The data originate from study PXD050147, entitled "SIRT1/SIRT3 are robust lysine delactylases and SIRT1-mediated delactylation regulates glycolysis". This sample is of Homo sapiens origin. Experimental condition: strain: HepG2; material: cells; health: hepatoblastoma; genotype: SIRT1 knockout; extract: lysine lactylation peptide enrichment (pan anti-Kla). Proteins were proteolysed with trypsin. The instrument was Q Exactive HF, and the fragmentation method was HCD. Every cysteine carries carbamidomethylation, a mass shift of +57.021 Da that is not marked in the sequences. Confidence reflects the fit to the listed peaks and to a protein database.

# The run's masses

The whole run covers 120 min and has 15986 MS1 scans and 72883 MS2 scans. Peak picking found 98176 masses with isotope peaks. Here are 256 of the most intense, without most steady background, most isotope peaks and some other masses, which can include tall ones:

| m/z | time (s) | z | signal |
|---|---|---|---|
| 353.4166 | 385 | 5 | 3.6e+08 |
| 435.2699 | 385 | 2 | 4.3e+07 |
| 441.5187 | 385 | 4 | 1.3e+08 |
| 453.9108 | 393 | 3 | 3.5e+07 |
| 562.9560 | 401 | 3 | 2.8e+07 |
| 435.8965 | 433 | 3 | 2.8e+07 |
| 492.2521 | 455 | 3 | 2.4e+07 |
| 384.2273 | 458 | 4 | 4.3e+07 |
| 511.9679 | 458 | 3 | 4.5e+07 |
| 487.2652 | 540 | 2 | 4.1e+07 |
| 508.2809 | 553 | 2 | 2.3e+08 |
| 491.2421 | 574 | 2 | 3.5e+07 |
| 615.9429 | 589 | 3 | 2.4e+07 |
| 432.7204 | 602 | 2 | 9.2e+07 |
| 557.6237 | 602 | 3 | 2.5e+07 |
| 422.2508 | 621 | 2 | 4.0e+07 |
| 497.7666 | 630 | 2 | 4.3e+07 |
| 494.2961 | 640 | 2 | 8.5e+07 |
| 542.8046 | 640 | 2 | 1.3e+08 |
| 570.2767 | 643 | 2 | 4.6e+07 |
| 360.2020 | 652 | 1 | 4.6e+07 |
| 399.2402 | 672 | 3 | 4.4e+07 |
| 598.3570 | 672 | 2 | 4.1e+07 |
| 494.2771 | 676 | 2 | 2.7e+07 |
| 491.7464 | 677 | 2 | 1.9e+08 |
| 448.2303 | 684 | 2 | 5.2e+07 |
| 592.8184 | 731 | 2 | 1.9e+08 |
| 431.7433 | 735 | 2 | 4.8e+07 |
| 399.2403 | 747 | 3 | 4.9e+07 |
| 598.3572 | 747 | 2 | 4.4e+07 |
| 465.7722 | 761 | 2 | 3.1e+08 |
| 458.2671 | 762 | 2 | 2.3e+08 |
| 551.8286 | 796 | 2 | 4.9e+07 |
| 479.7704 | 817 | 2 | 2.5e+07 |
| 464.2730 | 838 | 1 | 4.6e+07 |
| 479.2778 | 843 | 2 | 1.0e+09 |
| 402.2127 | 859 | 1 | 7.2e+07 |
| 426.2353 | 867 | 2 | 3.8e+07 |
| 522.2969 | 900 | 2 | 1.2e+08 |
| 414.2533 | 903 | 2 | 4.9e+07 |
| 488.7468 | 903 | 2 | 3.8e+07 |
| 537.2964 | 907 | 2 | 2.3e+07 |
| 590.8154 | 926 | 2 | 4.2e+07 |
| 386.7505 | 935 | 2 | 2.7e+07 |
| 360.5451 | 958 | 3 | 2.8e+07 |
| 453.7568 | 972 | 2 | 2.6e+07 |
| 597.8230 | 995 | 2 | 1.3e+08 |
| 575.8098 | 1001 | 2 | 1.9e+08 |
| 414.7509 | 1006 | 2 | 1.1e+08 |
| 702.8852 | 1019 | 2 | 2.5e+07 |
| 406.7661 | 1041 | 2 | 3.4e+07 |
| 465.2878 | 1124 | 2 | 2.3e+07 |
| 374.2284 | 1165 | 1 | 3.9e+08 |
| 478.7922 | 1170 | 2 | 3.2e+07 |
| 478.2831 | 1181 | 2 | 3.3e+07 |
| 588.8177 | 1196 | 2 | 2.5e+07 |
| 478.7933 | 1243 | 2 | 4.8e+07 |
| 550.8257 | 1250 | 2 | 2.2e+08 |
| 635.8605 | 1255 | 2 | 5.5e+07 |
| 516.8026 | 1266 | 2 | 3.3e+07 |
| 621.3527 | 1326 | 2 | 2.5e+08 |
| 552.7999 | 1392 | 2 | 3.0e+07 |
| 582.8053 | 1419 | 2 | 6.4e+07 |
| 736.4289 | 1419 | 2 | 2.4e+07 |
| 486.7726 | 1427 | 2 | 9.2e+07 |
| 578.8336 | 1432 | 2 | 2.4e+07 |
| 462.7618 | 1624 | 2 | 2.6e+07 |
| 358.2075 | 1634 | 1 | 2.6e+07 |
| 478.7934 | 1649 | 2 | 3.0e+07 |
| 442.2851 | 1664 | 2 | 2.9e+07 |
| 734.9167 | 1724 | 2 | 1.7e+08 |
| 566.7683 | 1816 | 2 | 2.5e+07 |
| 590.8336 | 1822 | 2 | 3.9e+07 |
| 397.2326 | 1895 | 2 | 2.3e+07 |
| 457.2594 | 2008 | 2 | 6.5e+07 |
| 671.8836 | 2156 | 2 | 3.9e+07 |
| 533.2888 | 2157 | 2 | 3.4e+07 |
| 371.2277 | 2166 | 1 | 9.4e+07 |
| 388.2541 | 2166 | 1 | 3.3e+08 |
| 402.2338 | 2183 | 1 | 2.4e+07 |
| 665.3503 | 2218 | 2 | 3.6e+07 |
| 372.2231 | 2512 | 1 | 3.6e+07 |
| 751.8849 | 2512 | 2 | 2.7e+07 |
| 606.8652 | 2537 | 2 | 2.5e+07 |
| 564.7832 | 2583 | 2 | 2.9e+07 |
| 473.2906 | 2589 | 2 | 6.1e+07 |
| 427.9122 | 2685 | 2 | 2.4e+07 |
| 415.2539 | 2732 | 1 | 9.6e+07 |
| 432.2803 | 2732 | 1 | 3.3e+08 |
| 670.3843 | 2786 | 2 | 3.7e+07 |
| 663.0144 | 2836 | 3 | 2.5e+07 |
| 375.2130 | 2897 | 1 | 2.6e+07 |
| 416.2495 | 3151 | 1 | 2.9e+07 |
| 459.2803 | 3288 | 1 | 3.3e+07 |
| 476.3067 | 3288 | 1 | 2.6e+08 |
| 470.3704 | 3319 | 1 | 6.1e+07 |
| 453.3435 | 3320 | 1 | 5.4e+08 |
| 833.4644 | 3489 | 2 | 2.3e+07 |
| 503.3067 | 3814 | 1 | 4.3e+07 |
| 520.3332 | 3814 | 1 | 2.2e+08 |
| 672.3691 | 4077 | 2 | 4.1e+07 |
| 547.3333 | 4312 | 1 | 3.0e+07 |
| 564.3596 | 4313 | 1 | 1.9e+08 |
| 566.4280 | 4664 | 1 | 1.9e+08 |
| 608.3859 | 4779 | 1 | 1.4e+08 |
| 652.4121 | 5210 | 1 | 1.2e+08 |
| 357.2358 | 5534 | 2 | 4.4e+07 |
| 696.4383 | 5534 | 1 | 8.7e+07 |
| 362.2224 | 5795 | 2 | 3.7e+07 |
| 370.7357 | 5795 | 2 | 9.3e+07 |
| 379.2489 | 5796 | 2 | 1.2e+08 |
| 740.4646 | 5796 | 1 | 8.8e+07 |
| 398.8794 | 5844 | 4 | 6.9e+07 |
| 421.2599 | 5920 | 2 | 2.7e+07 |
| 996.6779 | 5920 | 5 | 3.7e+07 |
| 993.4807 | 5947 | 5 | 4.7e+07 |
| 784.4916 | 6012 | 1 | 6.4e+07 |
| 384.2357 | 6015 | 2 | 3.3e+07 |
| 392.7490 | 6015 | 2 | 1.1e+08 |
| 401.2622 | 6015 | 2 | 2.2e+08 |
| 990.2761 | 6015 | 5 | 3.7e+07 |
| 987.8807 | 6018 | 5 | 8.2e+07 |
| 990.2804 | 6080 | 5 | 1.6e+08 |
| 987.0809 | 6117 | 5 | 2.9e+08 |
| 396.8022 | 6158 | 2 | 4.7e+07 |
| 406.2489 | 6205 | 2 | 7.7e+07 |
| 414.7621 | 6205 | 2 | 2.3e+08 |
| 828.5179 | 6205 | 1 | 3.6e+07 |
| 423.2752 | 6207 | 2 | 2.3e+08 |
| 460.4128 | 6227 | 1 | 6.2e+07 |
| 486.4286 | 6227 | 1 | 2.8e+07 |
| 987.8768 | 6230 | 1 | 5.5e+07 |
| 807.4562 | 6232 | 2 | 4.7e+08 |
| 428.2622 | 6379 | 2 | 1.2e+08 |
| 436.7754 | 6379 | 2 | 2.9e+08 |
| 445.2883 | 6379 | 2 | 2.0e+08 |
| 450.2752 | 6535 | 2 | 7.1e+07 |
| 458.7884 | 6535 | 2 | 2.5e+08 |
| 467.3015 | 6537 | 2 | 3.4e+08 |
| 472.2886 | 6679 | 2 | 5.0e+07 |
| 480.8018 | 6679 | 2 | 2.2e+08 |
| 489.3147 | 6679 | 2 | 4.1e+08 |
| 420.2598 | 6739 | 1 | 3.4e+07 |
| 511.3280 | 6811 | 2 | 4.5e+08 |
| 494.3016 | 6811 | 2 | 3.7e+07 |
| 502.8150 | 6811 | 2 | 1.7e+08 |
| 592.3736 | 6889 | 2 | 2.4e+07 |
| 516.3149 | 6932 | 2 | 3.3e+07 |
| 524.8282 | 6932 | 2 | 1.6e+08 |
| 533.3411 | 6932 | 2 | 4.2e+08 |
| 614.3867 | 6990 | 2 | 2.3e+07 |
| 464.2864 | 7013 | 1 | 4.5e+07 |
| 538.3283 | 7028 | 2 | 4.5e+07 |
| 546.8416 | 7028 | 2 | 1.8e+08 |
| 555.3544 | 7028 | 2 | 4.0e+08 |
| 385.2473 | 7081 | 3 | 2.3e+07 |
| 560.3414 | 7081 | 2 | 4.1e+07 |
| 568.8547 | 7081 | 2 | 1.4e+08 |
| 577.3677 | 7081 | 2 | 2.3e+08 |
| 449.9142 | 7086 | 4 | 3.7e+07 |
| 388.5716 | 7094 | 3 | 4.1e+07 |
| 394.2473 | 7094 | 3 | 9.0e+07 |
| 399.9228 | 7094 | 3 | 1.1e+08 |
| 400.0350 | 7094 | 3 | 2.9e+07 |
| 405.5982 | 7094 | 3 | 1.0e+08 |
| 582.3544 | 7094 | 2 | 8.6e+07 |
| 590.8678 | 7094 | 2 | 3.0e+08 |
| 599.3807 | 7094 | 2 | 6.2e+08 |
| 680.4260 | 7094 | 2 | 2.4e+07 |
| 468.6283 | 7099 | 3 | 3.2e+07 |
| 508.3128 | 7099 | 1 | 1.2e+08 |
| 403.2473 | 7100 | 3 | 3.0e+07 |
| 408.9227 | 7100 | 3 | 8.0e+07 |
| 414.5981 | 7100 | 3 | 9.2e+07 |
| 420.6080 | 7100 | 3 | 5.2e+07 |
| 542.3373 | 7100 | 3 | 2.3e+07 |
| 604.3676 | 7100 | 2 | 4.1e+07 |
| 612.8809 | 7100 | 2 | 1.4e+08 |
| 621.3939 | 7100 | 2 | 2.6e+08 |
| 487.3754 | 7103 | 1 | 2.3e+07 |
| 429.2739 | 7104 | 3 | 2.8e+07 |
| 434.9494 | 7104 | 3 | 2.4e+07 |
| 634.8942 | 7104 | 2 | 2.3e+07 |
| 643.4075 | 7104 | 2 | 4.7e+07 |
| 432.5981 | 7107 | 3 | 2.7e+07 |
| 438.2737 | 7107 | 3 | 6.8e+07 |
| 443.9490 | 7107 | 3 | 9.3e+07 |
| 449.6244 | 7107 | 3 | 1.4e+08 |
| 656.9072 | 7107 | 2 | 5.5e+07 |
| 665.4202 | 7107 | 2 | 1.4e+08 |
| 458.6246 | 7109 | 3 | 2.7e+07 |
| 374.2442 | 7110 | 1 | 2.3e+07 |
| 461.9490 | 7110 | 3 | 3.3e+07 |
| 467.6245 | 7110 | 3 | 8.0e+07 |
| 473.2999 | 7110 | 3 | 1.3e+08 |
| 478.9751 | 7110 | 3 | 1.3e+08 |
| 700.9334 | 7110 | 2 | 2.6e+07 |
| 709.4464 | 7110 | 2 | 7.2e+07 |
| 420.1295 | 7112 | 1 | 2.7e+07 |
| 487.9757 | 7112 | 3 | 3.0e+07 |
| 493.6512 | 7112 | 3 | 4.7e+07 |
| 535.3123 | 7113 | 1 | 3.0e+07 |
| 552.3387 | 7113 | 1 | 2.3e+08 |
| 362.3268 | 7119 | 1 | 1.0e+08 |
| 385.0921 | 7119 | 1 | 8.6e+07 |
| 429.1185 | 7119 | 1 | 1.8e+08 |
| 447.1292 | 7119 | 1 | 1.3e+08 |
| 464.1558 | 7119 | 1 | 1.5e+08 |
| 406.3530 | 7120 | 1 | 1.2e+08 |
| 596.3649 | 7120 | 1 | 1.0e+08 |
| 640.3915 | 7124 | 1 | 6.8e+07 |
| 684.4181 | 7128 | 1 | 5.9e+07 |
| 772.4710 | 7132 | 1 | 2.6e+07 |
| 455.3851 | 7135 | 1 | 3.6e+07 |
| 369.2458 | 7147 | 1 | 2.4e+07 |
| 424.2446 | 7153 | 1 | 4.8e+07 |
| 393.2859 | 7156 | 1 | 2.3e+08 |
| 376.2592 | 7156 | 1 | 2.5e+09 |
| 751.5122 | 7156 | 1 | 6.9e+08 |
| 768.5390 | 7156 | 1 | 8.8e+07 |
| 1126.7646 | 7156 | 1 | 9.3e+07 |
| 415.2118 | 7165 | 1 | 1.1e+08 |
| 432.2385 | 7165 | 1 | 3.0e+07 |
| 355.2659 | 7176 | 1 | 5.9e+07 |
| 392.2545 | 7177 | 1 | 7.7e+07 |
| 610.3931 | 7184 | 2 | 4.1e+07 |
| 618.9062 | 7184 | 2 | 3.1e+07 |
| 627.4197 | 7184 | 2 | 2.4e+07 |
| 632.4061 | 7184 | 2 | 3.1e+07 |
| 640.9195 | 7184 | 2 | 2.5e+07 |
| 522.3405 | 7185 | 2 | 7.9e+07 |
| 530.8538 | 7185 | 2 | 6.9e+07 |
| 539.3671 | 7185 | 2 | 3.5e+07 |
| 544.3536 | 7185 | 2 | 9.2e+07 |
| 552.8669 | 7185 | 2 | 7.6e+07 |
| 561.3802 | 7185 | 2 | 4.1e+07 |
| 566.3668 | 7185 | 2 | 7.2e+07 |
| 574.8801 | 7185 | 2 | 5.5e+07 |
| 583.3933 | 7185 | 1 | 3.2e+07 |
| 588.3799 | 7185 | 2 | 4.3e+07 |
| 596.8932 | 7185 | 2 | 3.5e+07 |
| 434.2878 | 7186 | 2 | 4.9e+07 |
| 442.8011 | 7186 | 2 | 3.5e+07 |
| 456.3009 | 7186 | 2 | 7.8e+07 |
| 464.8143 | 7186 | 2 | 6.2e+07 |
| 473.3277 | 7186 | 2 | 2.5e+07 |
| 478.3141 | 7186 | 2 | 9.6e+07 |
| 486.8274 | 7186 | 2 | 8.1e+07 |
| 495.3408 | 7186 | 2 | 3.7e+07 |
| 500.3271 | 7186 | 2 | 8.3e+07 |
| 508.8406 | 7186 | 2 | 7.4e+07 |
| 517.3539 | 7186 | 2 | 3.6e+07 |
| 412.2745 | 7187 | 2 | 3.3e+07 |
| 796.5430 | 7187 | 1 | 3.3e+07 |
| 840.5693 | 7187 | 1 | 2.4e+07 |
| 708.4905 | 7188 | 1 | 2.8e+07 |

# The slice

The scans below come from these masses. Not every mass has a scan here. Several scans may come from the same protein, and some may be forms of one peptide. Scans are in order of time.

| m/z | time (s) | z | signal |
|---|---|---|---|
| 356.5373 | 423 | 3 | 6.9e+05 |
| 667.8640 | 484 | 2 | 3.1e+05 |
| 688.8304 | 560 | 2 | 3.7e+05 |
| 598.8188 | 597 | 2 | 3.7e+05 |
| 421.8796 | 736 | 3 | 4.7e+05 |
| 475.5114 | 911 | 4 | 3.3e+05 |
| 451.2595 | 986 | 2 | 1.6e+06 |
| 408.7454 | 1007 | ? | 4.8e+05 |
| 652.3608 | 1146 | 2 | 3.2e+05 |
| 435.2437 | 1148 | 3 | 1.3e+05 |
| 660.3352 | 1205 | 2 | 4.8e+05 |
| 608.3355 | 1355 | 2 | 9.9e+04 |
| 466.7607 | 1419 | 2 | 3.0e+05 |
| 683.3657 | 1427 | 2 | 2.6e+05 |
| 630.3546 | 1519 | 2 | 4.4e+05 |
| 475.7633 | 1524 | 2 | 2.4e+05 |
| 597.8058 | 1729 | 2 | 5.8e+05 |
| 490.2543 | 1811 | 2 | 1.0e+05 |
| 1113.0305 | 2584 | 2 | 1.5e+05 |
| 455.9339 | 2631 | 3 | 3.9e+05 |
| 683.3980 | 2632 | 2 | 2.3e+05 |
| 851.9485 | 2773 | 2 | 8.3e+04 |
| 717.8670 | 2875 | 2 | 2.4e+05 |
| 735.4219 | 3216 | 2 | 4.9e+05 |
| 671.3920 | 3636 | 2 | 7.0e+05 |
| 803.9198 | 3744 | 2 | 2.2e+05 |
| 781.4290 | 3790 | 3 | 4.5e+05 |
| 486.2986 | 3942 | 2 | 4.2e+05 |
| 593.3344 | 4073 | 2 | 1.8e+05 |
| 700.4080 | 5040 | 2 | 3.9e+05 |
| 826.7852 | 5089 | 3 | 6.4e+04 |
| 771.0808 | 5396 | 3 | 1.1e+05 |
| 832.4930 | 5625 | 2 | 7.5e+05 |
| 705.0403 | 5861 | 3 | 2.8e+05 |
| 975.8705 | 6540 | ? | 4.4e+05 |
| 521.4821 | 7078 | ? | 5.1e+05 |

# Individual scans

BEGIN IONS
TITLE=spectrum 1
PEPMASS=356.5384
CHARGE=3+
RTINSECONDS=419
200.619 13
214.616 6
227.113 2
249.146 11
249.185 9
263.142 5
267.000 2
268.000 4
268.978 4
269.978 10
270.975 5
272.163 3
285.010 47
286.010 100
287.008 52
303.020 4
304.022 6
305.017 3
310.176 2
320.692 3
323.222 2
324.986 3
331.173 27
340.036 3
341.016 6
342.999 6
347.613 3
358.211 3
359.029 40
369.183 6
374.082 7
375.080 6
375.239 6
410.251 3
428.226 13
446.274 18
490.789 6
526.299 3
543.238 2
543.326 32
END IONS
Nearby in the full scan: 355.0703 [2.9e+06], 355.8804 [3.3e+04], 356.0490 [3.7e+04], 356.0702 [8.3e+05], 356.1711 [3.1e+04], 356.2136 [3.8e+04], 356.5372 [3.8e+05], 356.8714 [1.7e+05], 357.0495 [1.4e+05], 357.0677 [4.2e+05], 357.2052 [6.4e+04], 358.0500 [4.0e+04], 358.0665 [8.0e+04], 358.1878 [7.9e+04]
Top candidate: SSRPPPAK[+72.0211]R, 75%
Source protein: 28S rRNA (cytosine(4447)-C(5))-methyltransferase (NOP2, P46087), if the peptide is right
Matched peaks:
* 214.62 = b4(2+)
* 263.14 = b5(2+)
* 272.16 = y4(2+)
* 320.69 = y5(2+)
* 331.17 = b3
* 358.21 = y2-NH3
* 375.24 = y2
* 428.23 = b4
* 446.27 = y3
* 490.79 = y8(2+)
* 526.30 = y4-NH3
* 543.33 = y4

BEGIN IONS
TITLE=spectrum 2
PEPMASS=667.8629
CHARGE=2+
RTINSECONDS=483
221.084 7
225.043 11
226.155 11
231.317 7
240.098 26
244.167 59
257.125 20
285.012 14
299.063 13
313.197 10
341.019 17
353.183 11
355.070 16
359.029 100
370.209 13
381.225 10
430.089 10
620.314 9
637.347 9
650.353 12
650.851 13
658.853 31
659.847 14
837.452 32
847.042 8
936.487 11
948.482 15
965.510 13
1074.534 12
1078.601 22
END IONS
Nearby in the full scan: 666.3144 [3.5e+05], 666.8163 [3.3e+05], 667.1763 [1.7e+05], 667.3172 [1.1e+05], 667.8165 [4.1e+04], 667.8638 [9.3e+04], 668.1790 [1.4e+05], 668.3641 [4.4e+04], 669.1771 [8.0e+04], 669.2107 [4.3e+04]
Top candidate: QQLQK[+72.0211]QQHPK, 75%
Source protein: 28S rRNA (cytosine(4447)-C(5))-methyltransferase (NOP2, P46087), if the peptide is right
Matched peaks:
* 226.16 = y2-H2O
* 240.10 = b2-NH3
* 244.17 = y2
* 257.13 = b2
* 353.18 = b3-NH3
* 370.21 = b3
* 381.23 = y3
* 620.31 = y5-NH3
* 637.35 = y5
* 658.85 = p-H2O(2+)
* 837.45 = y6
* 936.49 = b7-H2O
* 948.48 = y7-NH3
* 965.51 = y7
* 1074.53 = b8-NH3
* 1078.60 = y8

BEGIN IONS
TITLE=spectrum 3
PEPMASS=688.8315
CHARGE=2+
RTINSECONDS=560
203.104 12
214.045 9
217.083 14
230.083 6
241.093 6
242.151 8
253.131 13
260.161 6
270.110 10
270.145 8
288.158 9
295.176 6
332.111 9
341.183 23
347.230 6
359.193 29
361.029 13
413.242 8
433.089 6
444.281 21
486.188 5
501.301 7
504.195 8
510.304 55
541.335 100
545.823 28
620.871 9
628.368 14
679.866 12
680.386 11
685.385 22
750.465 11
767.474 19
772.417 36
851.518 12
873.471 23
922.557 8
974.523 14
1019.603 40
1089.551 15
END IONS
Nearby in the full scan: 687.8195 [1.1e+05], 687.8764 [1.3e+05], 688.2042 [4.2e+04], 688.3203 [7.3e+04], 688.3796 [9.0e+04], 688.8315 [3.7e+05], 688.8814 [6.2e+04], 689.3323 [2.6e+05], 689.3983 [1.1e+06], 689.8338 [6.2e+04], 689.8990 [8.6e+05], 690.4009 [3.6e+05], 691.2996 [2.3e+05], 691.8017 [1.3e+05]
Top candidate: ASEDTTSGSPPK[+72.0211]K, 85%
Source protein: Apoptosis inhibitor 5 (API5, Q9BZZ5)
Matched peaks:
* 203.10 = int TT
* 217.08 = int SE
* 270.11 = b3-H2O
* 332.11 = int SED
* 347.23 = y2
* 444.28 = y3
* 486.19 = b5-H2O
* 504.20 = b5
* 541.34 = y4
* 628.37 = y5
* 685.39 = y6
* 772.42 = y7
* 873.47 = y8
* 974.52 = y9
* 1089.55 = y10

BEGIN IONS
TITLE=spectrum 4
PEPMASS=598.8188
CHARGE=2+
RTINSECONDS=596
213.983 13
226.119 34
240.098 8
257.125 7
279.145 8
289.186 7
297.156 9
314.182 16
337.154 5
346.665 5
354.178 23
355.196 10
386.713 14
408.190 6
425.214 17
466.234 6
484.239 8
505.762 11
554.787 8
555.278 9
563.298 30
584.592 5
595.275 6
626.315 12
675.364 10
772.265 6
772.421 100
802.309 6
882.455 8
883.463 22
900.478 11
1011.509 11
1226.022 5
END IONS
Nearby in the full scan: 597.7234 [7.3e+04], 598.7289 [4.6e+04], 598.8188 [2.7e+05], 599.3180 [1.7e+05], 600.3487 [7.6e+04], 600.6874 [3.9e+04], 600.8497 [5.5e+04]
Top candidate: APQQPGK[+72.0211]EAAK, 85%
Source protein: Msx2-interacting protein (SPEN, Q96T58)
Matched peaks:
* 226.12 = int PQ
* 257.13 = int QQ
* 279.15 = b3-H2O
* 289.19 = y3
* 297.16 = b3
* 354.18 = int PQQ
* 355.20 = int PGK[+72.0211]
* 386.71 = y7(2+)
* 408.19 = b4-NH3
* 425.21 = b4
* 484.24 = int PGK[+72.0211]E
* 505.76 = y9-H2O(2+)
* 554.79 = y10-NH3(2+)
* 555.28 = int PGK[+72.0211]EA
* 563.30 = y10(2+)
* 626.32 = int PGK[+72.0211]EAA
* 675.36 = y6
* 772.42 = y7
* 900.48 = y8
* 1011.51 = y9-NH3

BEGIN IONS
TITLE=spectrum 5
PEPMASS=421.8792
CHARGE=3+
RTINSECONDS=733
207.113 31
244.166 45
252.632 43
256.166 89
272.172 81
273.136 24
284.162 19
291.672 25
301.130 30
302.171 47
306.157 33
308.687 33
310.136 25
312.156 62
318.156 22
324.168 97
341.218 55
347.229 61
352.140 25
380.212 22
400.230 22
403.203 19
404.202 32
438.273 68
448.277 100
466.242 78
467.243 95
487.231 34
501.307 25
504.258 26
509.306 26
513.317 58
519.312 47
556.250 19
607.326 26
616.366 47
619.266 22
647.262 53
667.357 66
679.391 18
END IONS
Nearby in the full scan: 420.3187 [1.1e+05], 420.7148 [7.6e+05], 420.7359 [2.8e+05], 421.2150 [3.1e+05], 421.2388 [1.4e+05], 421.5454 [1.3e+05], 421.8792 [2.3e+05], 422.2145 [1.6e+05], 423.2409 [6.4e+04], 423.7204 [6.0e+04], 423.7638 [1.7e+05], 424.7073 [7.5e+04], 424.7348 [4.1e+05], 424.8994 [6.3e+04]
Top candidate: SVHYCPATK[+72.0211]K via the M+1 peak, 70%
Source protein: DNA replication licensing factor MCM3 (MCM3, P25205), if the peptide is right
Matched peaks:
* 306.16 = b3-H2O
* 308.69 = y5(2+)
* 324.17 = b3
* 347.23 = y2
* 448.28 = y3
* 487.23 = b4
* 501.31 = y4-H2O
* 519.31 = y4
* 616.37 = y5
* 619.27 = a5
* 647.26 = b5

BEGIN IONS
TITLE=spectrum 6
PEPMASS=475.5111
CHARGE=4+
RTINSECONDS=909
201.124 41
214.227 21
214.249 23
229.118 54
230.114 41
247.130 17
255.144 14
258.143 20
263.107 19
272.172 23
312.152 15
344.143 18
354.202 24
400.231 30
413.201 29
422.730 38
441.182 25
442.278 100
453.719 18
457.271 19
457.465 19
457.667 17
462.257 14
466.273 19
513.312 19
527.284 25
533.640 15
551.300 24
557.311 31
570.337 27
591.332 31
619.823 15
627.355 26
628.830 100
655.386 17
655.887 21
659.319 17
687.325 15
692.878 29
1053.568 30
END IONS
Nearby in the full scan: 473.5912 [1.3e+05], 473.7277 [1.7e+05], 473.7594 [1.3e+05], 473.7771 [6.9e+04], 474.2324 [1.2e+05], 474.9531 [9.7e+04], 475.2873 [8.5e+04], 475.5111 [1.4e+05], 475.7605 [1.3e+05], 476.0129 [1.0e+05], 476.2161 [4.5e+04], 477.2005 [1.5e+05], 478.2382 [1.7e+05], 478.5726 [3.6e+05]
Top candidate: TQATLKPK[+72.0211]DHHQPLGR, 70%
Source protein: 28S rRNA (cytosine(4447)-C(5))-methyltransferase (NOP2, P46087), if the peptide is right
Matched peaks:
* 230.11 = b2
* 354.20 = y6(2+)
* 413.20 = int PK[+72.0211]D
* 422.73 = y7(2+)
* 442.28 = y4
* 462.26 = y11(3+)
* 557.31 = y14(3+)
* 570.34 = y5
* 619.82 = y10-H2O(2+)
* 628.83 = y10(2+)
* 687.33 = int PK[+72.0211]DHH
* 692.88 = y11(2+)

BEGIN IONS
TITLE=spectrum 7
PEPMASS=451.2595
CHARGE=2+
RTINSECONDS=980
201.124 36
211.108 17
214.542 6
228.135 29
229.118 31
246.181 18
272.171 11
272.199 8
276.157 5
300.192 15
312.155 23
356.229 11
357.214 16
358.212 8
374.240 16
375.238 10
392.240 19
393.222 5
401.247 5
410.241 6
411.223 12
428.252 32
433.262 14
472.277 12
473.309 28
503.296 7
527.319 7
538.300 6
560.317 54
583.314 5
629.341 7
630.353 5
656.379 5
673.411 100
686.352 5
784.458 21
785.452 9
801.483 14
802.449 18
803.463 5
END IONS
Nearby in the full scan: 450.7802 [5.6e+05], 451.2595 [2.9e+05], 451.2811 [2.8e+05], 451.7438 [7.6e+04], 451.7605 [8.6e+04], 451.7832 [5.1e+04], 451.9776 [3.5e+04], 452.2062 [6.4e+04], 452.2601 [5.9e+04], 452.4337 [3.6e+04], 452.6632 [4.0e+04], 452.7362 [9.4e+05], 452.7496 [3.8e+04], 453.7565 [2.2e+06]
Top candidate: VEIGQK[+72.0211]R, 90%
Source protein: Apoptosis inhibitor 5 (API5, Q9BZZ5)
Matched peaks:
* 201.12 = a2
* 211.11 = b2-H2O
* 229.12 = b2
* 358.21 = y2-NH3
* 375.24 = y2
* 503.30 = y3
* 560.32 = y4
* 656.38 = y5-NH3
* 673.41 = y5
* 802.45 = y6

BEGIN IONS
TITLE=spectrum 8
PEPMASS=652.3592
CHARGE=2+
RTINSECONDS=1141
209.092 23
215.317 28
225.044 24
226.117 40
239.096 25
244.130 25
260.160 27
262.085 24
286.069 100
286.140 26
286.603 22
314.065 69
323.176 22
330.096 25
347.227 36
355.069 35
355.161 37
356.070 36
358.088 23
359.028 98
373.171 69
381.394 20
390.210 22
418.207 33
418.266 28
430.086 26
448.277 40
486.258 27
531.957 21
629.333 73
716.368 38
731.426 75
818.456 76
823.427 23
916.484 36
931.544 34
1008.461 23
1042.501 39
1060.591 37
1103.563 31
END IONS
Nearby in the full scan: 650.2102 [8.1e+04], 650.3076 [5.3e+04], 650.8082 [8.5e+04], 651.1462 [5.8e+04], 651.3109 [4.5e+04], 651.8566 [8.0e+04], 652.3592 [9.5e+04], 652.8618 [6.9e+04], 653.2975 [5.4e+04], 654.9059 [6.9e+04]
Top candidate: DKEISPSVTK[+72.0211]K, 85%
Source protein: RING1 and YY1-binding protein (RYBP, Q8N488)
Matched peaks:
* 226.12 = b2-H2O
* 244.13 = b2
* 347.23 = y2
* 355.16 = b3-H2O
* 373.17 = b3
* 448.28 = y3
* 486.26 = b4
* 731.43 = y6
* 818.46 = y7
* 931.54 = y8
* 1060.59 = y9

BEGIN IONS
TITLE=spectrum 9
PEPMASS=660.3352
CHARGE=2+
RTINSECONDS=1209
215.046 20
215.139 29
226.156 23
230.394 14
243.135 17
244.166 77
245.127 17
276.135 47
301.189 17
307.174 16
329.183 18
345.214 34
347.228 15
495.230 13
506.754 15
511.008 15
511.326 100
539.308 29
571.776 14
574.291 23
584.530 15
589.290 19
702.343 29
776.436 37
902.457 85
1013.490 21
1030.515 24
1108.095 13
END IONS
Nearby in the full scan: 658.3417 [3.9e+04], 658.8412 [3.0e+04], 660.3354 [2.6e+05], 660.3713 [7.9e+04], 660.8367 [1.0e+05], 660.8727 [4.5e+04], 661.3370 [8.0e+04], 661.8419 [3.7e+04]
Top candidate: AAFQK[+72.0211]QNDTPK, 90%
Source protein: 28S rRNA (cytosine(4447)-C(5))-methyltransferase (NOP2, P46087)
Matched peaks:
* 226.16 = y2-H2O
* 244.17 = y2
* 276.14 = int FQ
* 301.19 = int QK[+72.0211]-CO
* 329.18 = int QK[+72.0211]
* 345.21 = y3
* 506.75 = y8-H2O(2+)
* 574.29 = y5
* 589.29 = y9(2+)
* 702.34 = y6
* 902.46 = y7
* 1013.49 = y8-NH3
* 1030.52 = y8

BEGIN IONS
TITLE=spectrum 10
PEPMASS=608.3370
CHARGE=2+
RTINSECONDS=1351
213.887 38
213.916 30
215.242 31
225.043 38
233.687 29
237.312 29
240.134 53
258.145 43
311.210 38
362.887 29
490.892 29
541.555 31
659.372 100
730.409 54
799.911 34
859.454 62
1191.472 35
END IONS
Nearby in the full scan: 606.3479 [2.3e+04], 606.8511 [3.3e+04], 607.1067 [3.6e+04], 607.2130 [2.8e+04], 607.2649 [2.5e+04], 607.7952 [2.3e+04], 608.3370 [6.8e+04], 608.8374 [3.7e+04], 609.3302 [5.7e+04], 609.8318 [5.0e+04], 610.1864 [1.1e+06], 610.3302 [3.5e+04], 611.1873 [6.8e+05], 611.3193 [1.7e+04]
Top candidate: LGSVEAPK[+72.0211]TNK, 35%
Source protein: 28S rRNA (cytosine(4447)-C(5))-methyltransferase (NOP2, P46087), if the peptide is right
Matched peaks:
* 240.13 = b3-H2O
* 258.15 = b3
* 659.37 = y5
* 730.41 = y6
* 859.45 = y7

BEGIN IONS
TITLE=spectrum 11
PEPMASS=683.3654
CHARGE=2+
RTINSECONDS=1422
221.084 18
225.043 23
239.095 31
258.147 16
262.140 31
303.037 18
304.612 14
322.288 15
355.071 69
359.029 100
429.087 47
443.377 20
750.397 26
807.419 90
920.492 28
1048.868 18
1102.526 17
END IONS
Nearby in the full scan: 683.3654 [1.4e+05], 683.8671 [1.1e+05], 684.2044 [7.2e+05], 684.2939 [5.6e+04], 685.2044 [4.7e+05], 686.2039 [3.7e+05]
Top candidate: LGSSTLGSK[+72.0211]SSAAK, 35%
Source protein: CLIP-associating protein 1 (CLASP1, Q7Z460), if the peptide is right
Matched peaks:
* 258.15 = b3
* 750.40 = y7
* 807.42 = y8
* 920.49 = y9

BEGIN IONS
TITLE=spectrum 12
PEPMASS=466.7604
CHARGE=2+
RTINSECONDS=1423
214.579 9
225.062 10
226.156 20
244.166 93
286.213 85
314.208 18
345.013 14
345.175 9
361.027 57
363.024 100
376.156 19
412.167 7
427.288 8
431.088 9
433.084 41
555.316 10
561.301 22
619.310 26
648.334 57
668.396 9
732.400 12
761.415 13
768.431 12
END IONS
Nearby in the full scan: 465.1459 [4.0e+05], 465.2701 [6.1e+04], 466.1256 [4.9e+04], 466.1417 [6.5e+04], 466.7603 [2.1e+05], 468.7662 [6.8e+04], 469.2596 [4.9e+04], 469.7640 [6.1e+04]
Top candidate: K[+72.0211]ILM[+15.9949]DPK, 90%
Source protein: Msx2-interacting protein (SPEN, Q96T58) (or a close relative)
Matched peaks:
* 226.16 = y2-H2O
* 244.17 = y2
* 286.21 = a2
* 314.21 = b2
* 345.18 = b5(2+)
* 376.16 = int LM[+15.9949]D
* 427.29 = b3
* 555.32 = y5-CH4SO
* 619.31 = y5
* 668.40 = y6-CH4SO
* 732.40 = y6

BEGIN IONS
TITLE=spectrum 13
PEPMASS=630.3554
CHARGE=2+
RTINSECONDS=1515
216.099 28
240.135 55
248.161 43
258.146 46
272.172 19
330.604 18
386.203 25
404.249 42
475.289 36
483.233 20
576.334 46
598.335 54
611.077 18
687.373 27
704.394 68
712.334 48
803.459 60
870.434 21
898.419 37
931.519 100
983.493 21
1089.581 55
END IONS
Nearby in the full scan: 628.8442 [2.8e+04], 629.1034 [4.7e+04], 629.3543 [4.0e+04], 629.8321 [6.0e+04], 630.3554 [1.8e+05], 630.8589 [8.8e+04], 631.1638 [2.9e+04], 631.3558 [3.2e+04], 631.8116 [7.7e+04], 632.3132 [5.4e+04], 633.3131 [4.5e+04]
Top candidate: GISAGAVQTAGK[+72.0211]K, 70%
Source protein: 28S rRNA (cytosine(4447)-C(5))-methyltransferase (NOP2, P46087), if the peptide is right
Matched peaks:
* 216.10 = int SAG
* 240.14 = b3-H2O
* 258.15 = b3
* 386.20 = b5
* 404.25 = y3
* 475.29 = y4
* 576.33 = y5
* 687.37 = y6-NH3
* 704.39 = y6
* 803.46 = y7
* 931.52 = y9
* 1089.58 = y11

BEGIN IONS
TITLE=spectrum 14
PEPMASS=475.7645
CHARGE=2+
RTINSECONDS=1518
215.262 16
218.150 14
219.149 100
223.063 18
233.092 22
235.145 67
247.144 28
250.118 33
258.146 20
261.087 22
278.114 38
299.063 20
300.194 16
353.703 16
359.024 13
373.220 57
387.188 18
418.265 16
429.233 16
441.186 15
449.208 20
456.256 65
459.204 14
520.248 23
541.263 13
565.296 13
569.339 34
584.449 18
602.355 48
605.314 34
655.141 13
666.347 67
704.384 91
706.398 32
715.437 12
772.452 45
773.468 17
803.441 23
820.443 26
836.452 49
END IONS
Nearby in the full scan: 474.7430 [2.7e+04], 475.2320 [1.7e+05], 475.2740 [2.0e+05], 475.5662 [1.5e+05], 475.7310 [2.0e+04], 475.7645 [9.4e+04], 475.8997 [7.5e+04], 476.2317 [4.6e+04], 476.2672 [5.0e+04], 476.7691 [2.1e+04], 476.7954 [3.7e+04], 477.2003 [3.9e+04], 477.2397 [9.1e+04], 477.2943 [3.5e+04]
Top candidate: FVVK[+72.0211]EEK, 90%
Source protein: ATPase MORC2 (MORC2, Q9Y6X9)
Matched peaks:
* 219.15 = a2
* 247.14 = b2
* 258.15 = y2-H2O
* 387.19 = y3-H2O
* 429.23 = int VK[+72.0211]E
* 605.31 = y4
* 704.38 = y5
* 803.44 = y6

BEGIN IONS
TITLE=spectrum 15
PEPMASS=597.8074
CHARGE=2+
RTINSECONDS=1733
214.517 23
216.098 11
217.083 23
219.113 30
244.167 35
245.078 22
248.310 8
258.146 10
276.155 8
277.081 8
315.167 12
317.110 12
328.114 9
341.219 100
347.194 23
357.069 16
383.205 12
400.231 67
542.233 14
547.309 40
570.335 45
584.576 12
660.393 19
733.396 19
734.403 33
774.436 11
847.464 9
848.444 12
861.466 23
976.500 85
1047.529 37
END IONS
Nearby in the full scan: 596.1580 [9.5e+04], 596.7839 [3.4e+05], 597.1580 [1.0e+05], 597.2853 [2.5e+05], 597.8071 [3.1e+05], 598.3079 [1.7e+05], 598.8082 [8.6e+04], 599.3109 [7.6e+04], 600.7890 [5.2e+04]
Top candidate: FADSNLK[+72.0211]AEK, 90%
Source protein: Msx2-interacting protein (SPEN, Q96T58)
Matched peaks:
* 219.11 = b2
* 258.15 = y2-H2O
* 276.16 = y2
* 315.17 = int SNL
* 317.11 = int DSN
* 347.19 = y3
* 547.31 = y4
* 660.39 = y5
* 774.44 = y6
* 861.47 = y7
* 976.50 = y8
* 1047.53 = y9

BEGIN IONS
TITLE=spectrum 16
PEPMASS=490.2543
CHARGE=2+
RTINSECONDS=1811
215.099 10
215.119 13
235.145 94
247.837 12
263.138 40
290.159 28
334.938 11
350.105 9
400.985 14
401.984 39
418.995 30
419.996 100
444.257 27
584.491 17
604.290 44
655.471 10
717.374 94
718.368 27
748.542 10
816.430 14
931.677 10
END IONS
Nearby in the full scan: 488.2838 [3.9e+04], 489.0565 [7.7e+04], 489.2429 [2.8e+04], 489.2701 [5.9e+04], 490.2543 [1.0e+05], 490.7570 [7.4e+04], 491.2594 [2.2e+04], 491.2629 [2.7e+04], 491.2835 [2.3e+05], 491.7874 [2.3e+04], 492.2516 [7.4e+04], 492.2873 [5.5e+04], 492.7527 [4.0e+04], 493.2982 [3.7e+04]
Top candidate: YVLCTAPR, 90%
Source protein: DNA replication licensing factor MCM3 (MCM3, P25205)
Matched peaks:
* 235.15 = a2
* 263.14 = b2
* 444.26 = y4
* 604.29 = y5
* 717.37 = y6
* 816.43 = y7

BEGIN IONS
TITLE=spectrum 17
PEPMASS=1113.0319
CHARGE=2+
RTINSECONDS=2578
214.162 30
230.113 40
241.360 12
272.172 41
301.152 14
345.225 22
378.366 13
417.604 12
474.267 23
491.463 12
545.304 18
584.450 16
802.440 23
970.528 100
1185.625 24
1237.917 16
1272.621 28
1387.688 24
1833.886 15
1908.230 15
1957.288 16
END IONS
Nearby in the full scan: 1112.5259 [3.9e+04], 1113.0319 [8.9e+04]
Top candidate: TQASSSFQDSSQPAGK[+72.0211]AEGIR via the M+1 peak, 40%
Source protein: 28S rRNA (cytosine(4447)-C(5))-methyltransferase (NOP2, P46087), if the peptide is right
Matched peaks:
* 230.11 = b2
* 301.15 = b3
* 345.23 = y3
* 474.27 = y4
* 545.30 = y5
* 802.44 = y7
* 970.53 = y9
* 1185.63 = y11
* 1387.69 = y13

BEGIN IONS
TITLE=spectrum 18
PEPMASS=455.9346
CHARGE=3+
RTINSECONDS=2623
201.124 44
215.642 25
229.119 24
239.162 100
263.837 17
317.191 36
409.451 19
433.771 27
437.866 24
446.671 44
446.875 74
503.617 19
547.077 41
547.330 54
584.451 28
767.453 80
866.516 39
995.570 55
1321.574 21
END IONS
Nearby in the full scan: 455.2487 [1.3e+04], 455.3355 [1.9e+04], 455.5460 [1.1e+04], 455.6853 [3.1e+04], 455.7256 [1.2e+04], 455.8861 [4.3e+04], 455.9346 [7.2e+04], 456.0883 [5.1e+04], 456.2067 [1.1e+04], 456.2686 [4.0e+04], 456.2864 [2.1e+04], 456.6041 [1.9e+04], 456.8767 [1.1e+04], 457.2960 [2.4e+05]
Top candidate: VTAVEVGK[+72.0211]HVVR, 40%
Source protein: ATPase MORC2 (MORC2, Q9Y6X9), if the peptide is right
Matched peaks:
* 201.12 = b2
* 433.77 = y7(2+)
* 767.45 = y6
* 866.52 = y7
* 995.57 = y8

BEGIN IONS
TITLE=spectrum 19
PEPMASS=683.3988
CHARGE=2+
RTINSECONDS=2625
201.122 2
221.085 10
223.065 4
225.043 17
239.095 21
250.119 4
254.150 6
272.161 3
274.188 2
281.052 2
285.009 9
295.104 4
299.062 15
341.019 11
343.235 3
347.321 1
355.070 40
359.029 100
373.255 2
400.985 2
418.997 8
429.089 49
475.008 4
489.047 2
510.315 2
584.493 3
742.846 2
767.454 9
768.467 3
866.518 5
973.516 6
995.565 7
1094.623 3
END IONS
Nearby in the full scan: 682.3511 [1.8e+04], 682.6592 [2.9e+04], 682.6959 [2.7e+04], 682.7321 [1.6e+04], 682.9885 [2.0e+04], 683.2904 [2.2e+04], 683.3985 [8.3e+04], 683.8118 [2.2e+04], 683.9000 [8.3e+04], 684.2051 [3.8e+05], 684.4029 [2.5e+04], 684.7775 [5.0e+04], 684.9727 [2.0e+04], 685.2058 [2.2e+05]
Top candidate: VTAVEVGK[+72.0211]HVVR, 25%
Source protein: ATPase MORC2 (MORC2, Q9Y6X9), if the peptide is right
Matched peaks:
* 201.12 = b2
* 254.15 = b3-H2O
* 272.16 = b3
* 274.19 = y2
* 373.26 = y3
* 510.32 = y4
* 767.45 = y6
* 866.52 = y7
* 995.57 = y8
* 1094.62 = y9

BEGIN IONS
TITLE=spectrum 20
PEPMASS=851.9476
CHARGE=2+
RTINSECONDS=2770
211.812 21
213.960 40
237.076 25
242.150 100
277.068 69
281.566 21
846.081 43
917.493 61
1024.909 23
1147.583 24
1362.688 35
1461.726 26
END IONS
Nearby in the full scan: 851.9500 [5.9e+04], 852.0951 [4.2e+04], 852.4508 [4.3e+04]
Top candidate: LQVSQTEPAK[+72.0211]SDLSK, 30%
Source protein: Msx2-interacting protein (SPEN, Q96T58), if the peptide is right
Matched peaks:
* 242.15 = b2
* 917.49 = y8
* 1147.58 = y10

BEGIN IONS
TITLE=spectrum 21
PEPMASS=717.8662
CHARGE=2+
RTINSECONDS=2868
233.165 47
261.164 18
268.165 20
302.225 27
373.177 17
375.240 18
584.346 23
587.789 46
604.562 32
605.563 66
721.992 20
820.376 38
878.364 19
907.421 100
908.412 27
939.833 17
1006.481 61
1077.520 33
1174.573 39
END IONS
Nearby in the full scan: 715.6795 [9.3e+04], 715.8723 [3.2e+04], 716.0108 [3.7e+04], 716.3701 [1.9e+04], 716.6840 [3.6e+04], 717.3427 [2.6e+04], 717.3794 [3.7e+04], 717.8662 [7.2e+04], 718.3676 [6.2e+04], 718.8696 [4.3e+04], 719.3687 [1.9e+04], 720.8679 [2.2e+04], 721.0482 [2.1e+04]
Top candidate: FLPAVSDENSK[+72.0211]R, 70%
Source protein: 28S rRNA (cytosine(4447)-C(5))-methyltransferase (NOP2, P46087), if the peptide is right
Matched peaks:
* 233.17 = a2
* 261.16 = b2
* 268.17 = int PAV
* 375.24 = y2
* 587.79 = y10(2+)
* 820.38 = y6
* 907.42 = y7
* 1006.48 = y8
* 1077.52 = y9
* 1174.57 = y10

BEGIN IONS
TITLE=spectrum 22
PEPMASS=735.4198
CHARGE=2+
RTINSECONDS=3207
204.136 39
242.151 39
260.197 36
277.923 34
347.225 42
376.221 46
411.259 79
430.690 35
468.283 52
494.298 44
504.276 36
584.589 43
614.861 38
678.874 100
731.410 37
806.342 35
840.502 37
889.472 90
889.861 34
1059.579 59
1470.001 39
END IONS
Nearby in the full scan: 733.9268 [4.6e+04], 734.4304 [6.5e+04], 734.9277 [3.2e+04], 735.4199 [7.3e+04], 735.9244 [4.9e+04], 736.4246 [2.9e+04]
Top candidate: LPK[+72.0211]GISAGAVQTAGK, 75%
Source protein: 28S rRNA (cytosine(4447)-C(5))-methyltransferase (NOP2, P46087), if the peptide is right
Matched peaks:
* 204.14 = y2
* 376.22 = y4
* 411.26 = b3
* 468.28 = b4
* 504.28 = y5
* 678.87 = y14(2+)
* 731.41 = y8
* 889.47 = y10
* 1059.58 = y12

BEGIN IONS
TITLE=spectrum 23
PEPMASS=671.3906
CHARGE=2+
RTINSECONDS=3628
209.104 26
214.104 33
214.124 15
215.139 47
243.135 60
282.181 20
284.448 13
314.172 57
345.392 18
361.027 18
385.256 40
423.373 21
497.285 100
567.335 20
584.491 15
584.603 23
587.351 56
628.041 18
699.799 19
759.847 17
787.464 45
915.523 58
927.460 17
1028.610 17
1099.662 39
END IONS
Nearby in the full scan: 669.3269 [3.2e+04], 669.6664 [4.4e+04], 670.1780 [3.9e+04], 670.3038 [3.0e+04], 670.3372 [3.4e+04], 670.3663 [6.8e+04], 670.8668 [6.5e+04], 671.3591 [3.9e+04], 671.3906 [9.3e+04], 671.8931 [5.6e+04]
Top candidate: LEALQK[+72.0211]TTPIR, 90%
Source protein: ATPase MORC2 (MORC2, Q9Y6X9)
Matched peaks:
* 215.14 = a2
* 243.14 = b2
* 314.17 = b3
* 385.26 = y3
* 587.35 = y5
* 787.46 = y6
* 915.52 = y7
* 1028.61 = y8

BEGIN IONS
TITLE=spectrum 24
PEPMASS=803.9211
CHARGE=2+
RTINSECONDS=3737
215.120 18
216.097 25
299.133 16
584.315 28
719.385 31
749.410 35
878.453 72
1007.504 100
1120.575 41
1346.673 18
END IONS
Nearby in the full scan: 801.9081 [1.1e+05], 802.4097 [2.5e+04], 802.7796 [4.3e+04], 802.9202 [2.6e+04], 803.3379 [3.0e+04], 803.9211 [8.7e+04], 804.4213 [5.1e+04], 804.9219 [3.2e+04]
Top candidate: GITNTLEESSSLK[+72.0211]R, 40%
Source protein: DNA excision repair protein ERCC-5 (ERCC5, P28715), if the peptide is right
Matched peaks:
* 216.10 = int TN
* 749.41 = y6
* 878.45 = y7
* 1007.50 = y8
* 1120.58 = y9

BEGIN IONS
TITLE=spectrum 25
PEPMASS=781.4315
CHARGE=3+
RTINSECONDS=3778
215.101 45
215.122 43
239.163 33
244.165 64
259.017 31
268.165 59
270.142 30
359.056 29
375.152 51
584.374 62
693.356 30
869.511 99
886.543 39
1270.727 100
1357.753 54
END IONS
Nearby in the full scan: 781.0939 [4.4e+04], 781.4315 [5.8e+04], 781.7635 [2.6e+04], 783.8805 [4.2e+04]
Top candidate: GTDTQTPAVLSPSK[+72.0211]TQATLKPK via the M+1 peak, 40%
Source protein: 28S rRNA (cytosine(4447)-C(5))-methyltransferase (NOP2, P46087), if the peptide is right
Matched peaks:
* 244.17 = y2
* 268.17 = int PAV
* 375.15 = b4
* 869.51 = y16(2+)
* 886.54 = y8
* 1270.73 = y11
* 1357.75 = y12

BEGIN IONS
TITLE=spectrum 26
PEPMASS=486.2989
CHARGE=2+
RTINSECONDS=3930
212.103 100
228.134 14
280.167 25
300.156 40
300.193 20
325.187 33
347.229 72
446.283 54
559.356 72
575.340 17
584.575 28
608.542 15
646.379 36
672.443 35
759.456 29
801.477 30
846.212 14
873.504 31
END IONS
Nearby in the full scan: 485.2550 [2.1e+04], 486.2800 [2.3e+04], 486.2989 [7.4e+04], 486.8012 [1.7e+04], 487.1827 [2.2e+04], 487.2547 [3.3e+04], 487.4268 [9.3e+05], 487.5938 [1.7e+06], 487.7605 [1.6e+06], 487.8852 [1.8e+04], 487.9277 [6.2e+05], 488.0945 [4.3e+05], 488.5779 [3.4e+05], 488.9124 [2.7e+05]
Top candidate: GLEILAK[+72.0211]R, 30%; VEAILLASR, 10%
Source protein: NEDD8 ultimate buster 1 (NUB1, Q9Y5A7), if the peptide is right
Matched peaks (top candidate):
* 300.16 = b3
* 559.36 = y4
* 672.44 = y5
* 801.48 = y6

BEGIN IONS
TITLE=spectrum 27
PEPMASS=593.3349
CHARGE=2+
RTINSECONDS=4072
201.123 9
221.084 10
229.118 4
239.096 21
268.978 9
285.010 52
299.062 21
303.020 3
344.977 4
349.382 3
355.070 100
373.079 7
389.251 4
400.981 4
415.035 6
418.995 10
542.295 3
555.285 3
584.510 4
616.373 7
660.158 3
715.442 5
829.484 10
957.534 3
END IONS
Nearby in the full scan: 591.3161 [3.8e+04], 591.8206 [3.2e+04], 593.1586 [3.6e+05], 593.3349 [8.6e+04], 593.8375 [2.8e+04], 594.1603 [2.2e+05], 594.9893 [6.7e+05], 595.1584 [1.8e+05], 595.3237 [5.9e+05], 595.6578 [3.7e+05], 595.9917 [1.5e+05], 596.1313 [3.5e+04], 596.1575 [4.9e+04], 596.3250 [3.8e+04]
Top candidate: DLQNVNITLR, 90%
Source protein: Prohibitin 1 (PHB1, P35232)
Matched peaks:
* 201.12 = a2
* 229.12 = b2
* 389.25 = y3
* 616.37 = y5
* 715.44 = y6
* 829.48 = y7
* 957.53 = y8

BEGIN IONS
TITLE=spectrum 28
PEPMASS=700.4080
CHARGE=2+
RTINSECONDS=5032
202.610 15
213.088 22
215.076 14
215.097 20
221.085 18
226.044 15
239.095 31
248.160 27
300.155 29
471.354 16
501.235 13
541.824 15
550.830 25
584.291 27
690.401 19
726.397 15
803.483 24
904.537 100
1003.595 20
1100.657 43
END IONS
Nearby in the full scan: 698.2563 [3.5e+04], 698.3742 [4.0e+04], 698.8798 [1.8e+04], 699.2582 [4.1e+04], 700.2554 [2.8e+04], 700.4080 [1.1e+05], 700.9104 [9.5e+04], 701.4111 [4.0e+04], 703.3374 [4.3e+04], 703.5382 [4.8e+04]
Top candidate: LADPVTLK[+72.0211]IETK, 85%
Source protein: Msx2-interacting protein (SPEN, Q96T58)
Matched peaks:
* 213.09 = int DP
* 248.16 = y2
* 300.16 = b3
* 541.82 = y9-H2O(2+)
* 550.83 = y9(2+)
* 690.40 = y5
* 803.48 = y6
* 904.54 = y7
* 1003.60 = y8
* 1100.66 = y9

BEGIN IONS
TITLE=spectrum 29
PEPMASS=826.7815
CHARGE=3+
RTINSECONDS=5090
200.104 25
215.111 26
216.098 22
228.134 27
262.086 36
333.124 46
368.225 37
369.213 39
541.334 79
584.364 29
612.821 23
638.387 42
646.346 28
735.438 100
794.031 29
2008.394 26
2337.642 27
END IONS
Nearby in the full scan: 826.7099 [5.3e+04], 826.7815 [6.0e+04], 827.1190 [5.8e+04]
Top candidate: INSQLVAQQVAQQYATPPPPKK[+72.0211], 35%
Source protein: RING1 and YY1-binding protein (RYBP, Q8N488), if the peptide is right
Matched peaks:
* 200.10 = int AQ
* 216.10 = int SQ
* 228.13 = b2
* 368.23 = y6(2+)
* 541.33 = y4
* 638.39 = y5
* 735.44 = y6

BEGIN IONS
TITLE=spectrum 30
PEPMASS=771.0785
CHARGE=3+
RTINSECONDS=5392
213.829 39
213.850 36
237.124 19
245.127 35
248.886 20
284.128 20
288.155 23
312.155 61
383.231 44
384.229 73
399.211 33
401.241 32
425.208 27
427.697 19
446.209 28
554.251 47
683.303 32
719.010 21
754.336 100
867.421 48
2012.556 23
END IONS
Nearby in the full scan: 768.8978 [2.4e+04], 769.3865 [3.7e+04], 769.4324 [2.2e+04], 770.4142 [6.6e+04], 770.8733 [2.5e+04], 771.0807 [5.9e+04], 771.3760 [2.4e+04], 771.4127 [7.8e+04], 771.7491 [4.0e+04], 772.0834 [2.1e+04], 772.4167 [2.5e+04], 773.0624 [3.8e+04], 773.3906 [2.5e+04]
Top candidate: IIKPVLTQESATYIAEEYSR, 90%
Source protein: DNA replication licensing factor MCM3 (MCM3, P25205)
Matched peaks:
* 245.13 = y2-NH3
* 425.21 = y3
* 554.25 = y4
* 683.30 = y5
* 754.34 = y6
* 867.42 = y7

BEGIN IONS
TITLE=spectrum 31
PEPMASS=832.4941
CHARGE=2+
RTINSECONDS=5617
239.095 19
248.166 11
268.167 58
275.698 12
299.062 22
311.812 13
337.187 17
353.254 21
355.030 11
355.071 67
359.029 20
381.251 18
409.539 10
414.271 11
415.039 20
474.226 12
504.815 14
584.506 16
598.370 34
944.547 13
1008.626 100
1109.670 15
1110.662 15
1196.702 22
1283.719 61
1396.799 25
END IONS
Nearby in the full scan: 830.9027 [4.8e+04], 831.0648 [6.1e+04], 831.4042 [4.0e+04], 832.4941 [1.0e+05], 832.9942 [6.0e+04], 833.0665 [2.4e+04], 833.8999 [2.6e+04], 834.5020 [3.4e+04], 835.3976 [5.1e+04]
Top candidate: APVISSTPK[+72.0211]LPALAAR, 40%
Source protein: ATPase MORC2 (MORC2, Q9Y6X9), if the peptide is right
Matched peaks:
* 268.17 = b3
* 353.25 = a4
* 381.25 = b4
* 504.82 = y9(2+)
* 598.37 = y6
* 1008.63 = y9
* 1109.67 = y10
* 1196.70 = y11
* 1283.72 = y12
* 1396.80 = y13

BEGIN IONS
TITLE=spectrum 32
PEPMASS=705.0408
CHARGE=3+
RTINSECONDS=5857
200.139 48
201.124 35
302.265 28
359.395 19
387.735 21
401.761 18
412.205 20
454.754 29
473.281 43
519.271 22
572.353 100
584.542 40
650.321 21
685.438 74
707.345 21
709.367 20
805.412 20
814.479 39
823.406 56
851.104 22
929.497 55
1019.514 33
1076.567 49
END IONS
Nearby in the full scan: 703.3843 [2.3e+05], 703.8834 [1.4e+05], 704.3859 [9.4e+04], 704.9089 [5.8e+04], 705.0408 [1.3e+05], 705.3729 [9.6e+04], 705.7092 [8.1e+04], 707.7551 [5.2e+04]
Top candidate: NIK[+72.0211]HSGNITFDEIVNIAR, 40%
Source protein: Large ribosomal subunit protein uL11 (RPL12, P30050), if the peptide is right
Matched peaks:
* 200.14 = a2
* 412.21 = b7(2+)
* 473.28 = y4
* 519.27 = b9(2+)
* 572.35 = y5
* 650.32 = b11(2+)
* 685.44 = y6
* 709.37 = b6
* 814.48 = y7
* 823.41 = b7
* 929.50 = y8
* 1019.51 = b9-H2O
* 1076.57 = y9

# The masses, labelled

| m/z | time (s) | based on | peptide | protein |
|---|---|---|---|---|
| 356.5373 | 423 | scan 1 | SSRPPPAK[+72.0211]R (uncertain) | NOP2, if the peptide is right |
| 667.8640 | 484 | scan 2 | QQLQK[+72.0211]QQHPK (uncertain) | NOP2, if the peptide is right |
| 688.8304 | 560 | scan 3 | ASEDTTSGSPPK[+72.0211]K | API5 |
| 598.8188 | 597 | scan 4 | APQQPGK[+72.0211]EAAK | SPEN |
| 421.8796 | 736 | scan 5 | SVHYCPATK[+72.0211]K via the M+1 peak (uncertain) | MCM3, if the peptide is right |
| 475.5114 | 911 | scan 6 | TQATLKPK[+72.0211]DHHQPLGR (uncertain) | NOP2, if the peptide is right |
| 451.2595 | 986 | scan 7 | VEIGQK[+72.0211]R | API5 |
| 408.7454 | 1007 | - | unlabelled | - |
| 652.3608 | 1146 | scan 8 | DKEISPSVTK[+72.0211]K | RYBP |
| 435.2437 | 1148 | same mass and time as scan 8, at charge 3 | DKEISPSVTK[+72.0211]K | RYBP |
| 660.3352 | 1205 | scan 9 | AAFQK[+72.0211]QNDTPK | NOP2 |
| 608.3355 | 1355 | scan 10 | LGSVEAPK[+72.0211]TNK (only a guess) | NOP2, if the peptide is right |
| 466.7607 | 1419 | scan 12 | K[+72.0211]ILM[+15.9949]DPK | SPEN (or a close relative) |
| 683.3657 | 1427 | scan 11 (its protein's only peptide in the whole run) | LGSSTLGSK[+72.0211]SSAAK (only a guess) | CLASP1, if the peptide is right (rests on one peptide) |
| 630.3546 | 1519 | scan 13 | GISAGAVQTAGK[+72.0211]K (uncertain) | NOP2, if the peptide is right |
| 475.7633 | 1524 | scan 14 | FVVK[+72.0211]EEK | MORC2 |
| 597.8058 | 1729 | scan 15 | FADSNLK[+72.0211]AEK | SPEN |
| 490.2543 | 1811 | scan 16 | YVLCTAPR | MCM3 |
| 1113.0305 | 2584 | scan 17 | TQASSSFQDSSQPAGK[+72.0211]AEGIR via the M+1 peak (only a guess) | NOP2, if the peptide is right |
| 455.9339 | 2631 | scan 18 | VTAVEVGK[+72.0211]HVVR (only a guess) | MORC2, if the peptide is right |
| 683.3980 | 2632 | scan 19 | VTAVEVGK[+72.0211]HVVR (only a guess) | MORC2, if the peptide is right |
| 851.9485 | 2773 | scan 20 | LQVSQTEPAK[+72.0211]SDLSK (only a guess) | SPEN, if the peptide is right |
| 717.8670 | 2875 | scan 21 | FLPAVSDENSK[+72.0211]R (uncertain) | NOP2, if the peptide is right |
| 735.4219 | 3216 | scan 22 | LPK[+72.0211]GISAGAVQTAGK (uncertain) | NOP2, if the peptide is right |
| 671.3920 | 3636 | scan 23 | LEALQK[+72.0211]TTPIR | MORC2 |
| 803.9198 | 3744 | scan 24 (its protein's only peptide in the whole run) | GITNTLEESSSLK[+72.0211]R (only a guess) | ERCC5, if the peptide is right (rests on one peptide) |
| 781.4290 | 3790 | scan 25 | GTDTQTPAVLSPSK[+72.0211]TQATLKPK via the M+1 peak (only a guess) | NOP2, if the peptide is right |
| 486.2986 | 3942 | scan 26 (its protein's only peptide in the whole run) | GLEILAK[+72.0211]R (only a guess) | NUB1, if the peptide is right (rests on one peptide) |
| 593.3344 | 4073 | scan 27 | DLQNVNITLR | PHB1 |
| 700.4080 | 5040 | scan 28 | LADPVTLK[+72.0211]IETK | SPEN |
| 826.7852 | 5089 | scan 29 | INSQLVAQQVAQQYATPPPPKK[+72.0211] (only a guess) | RYBP, if the peptide is right |
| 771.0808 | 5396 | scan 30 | IIKPVLTQESATYIAEEYSR | MCM3 |
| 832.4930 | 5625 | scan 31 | APVISSTPK[+72.0211]LPALAAR (only a guess) | MORC2, if the peptide is right |
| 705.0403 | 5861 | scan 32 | NIK[+72.0211]HSGNITFDEIVNIAR (only a guess) | RPL12, if the peptide is right |
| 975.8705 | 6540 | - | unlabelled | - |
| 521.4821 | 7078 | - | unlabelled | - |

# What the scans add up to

- Scans 3 and 7: 2 peptides of Apoptosis inhibitor 5 (API5, Q9BZZ5). These scans cover residues 449-468 of its 524 residues.
- Scans 4, 12, 15 and 28: 4 peptides of Msx2-interacting protein (SPEN, Q96T58). These scans cover residues 988-997, 2536-2542, 2960-2971 and 3225-3235 of its 3664 residues. 1 of the peptides could also come from a close relative. Scan 20 may belong here too.
- Scans 14 and 23: 2 peptides of ATPase MORC2 (MORC2, Q9Y6X9). These scans cover residues 575-585 and 764-770 of its 1032 residues. Scans 18, 19 and 31 may belong here too.
- Scans 16 and 30: 2 peptides of DNA replication licensing factor MCM3 (MCM3, P25205). These scans cover residues 357-364 and 577-596 of its 808 residues. Scan 5 may belong here too.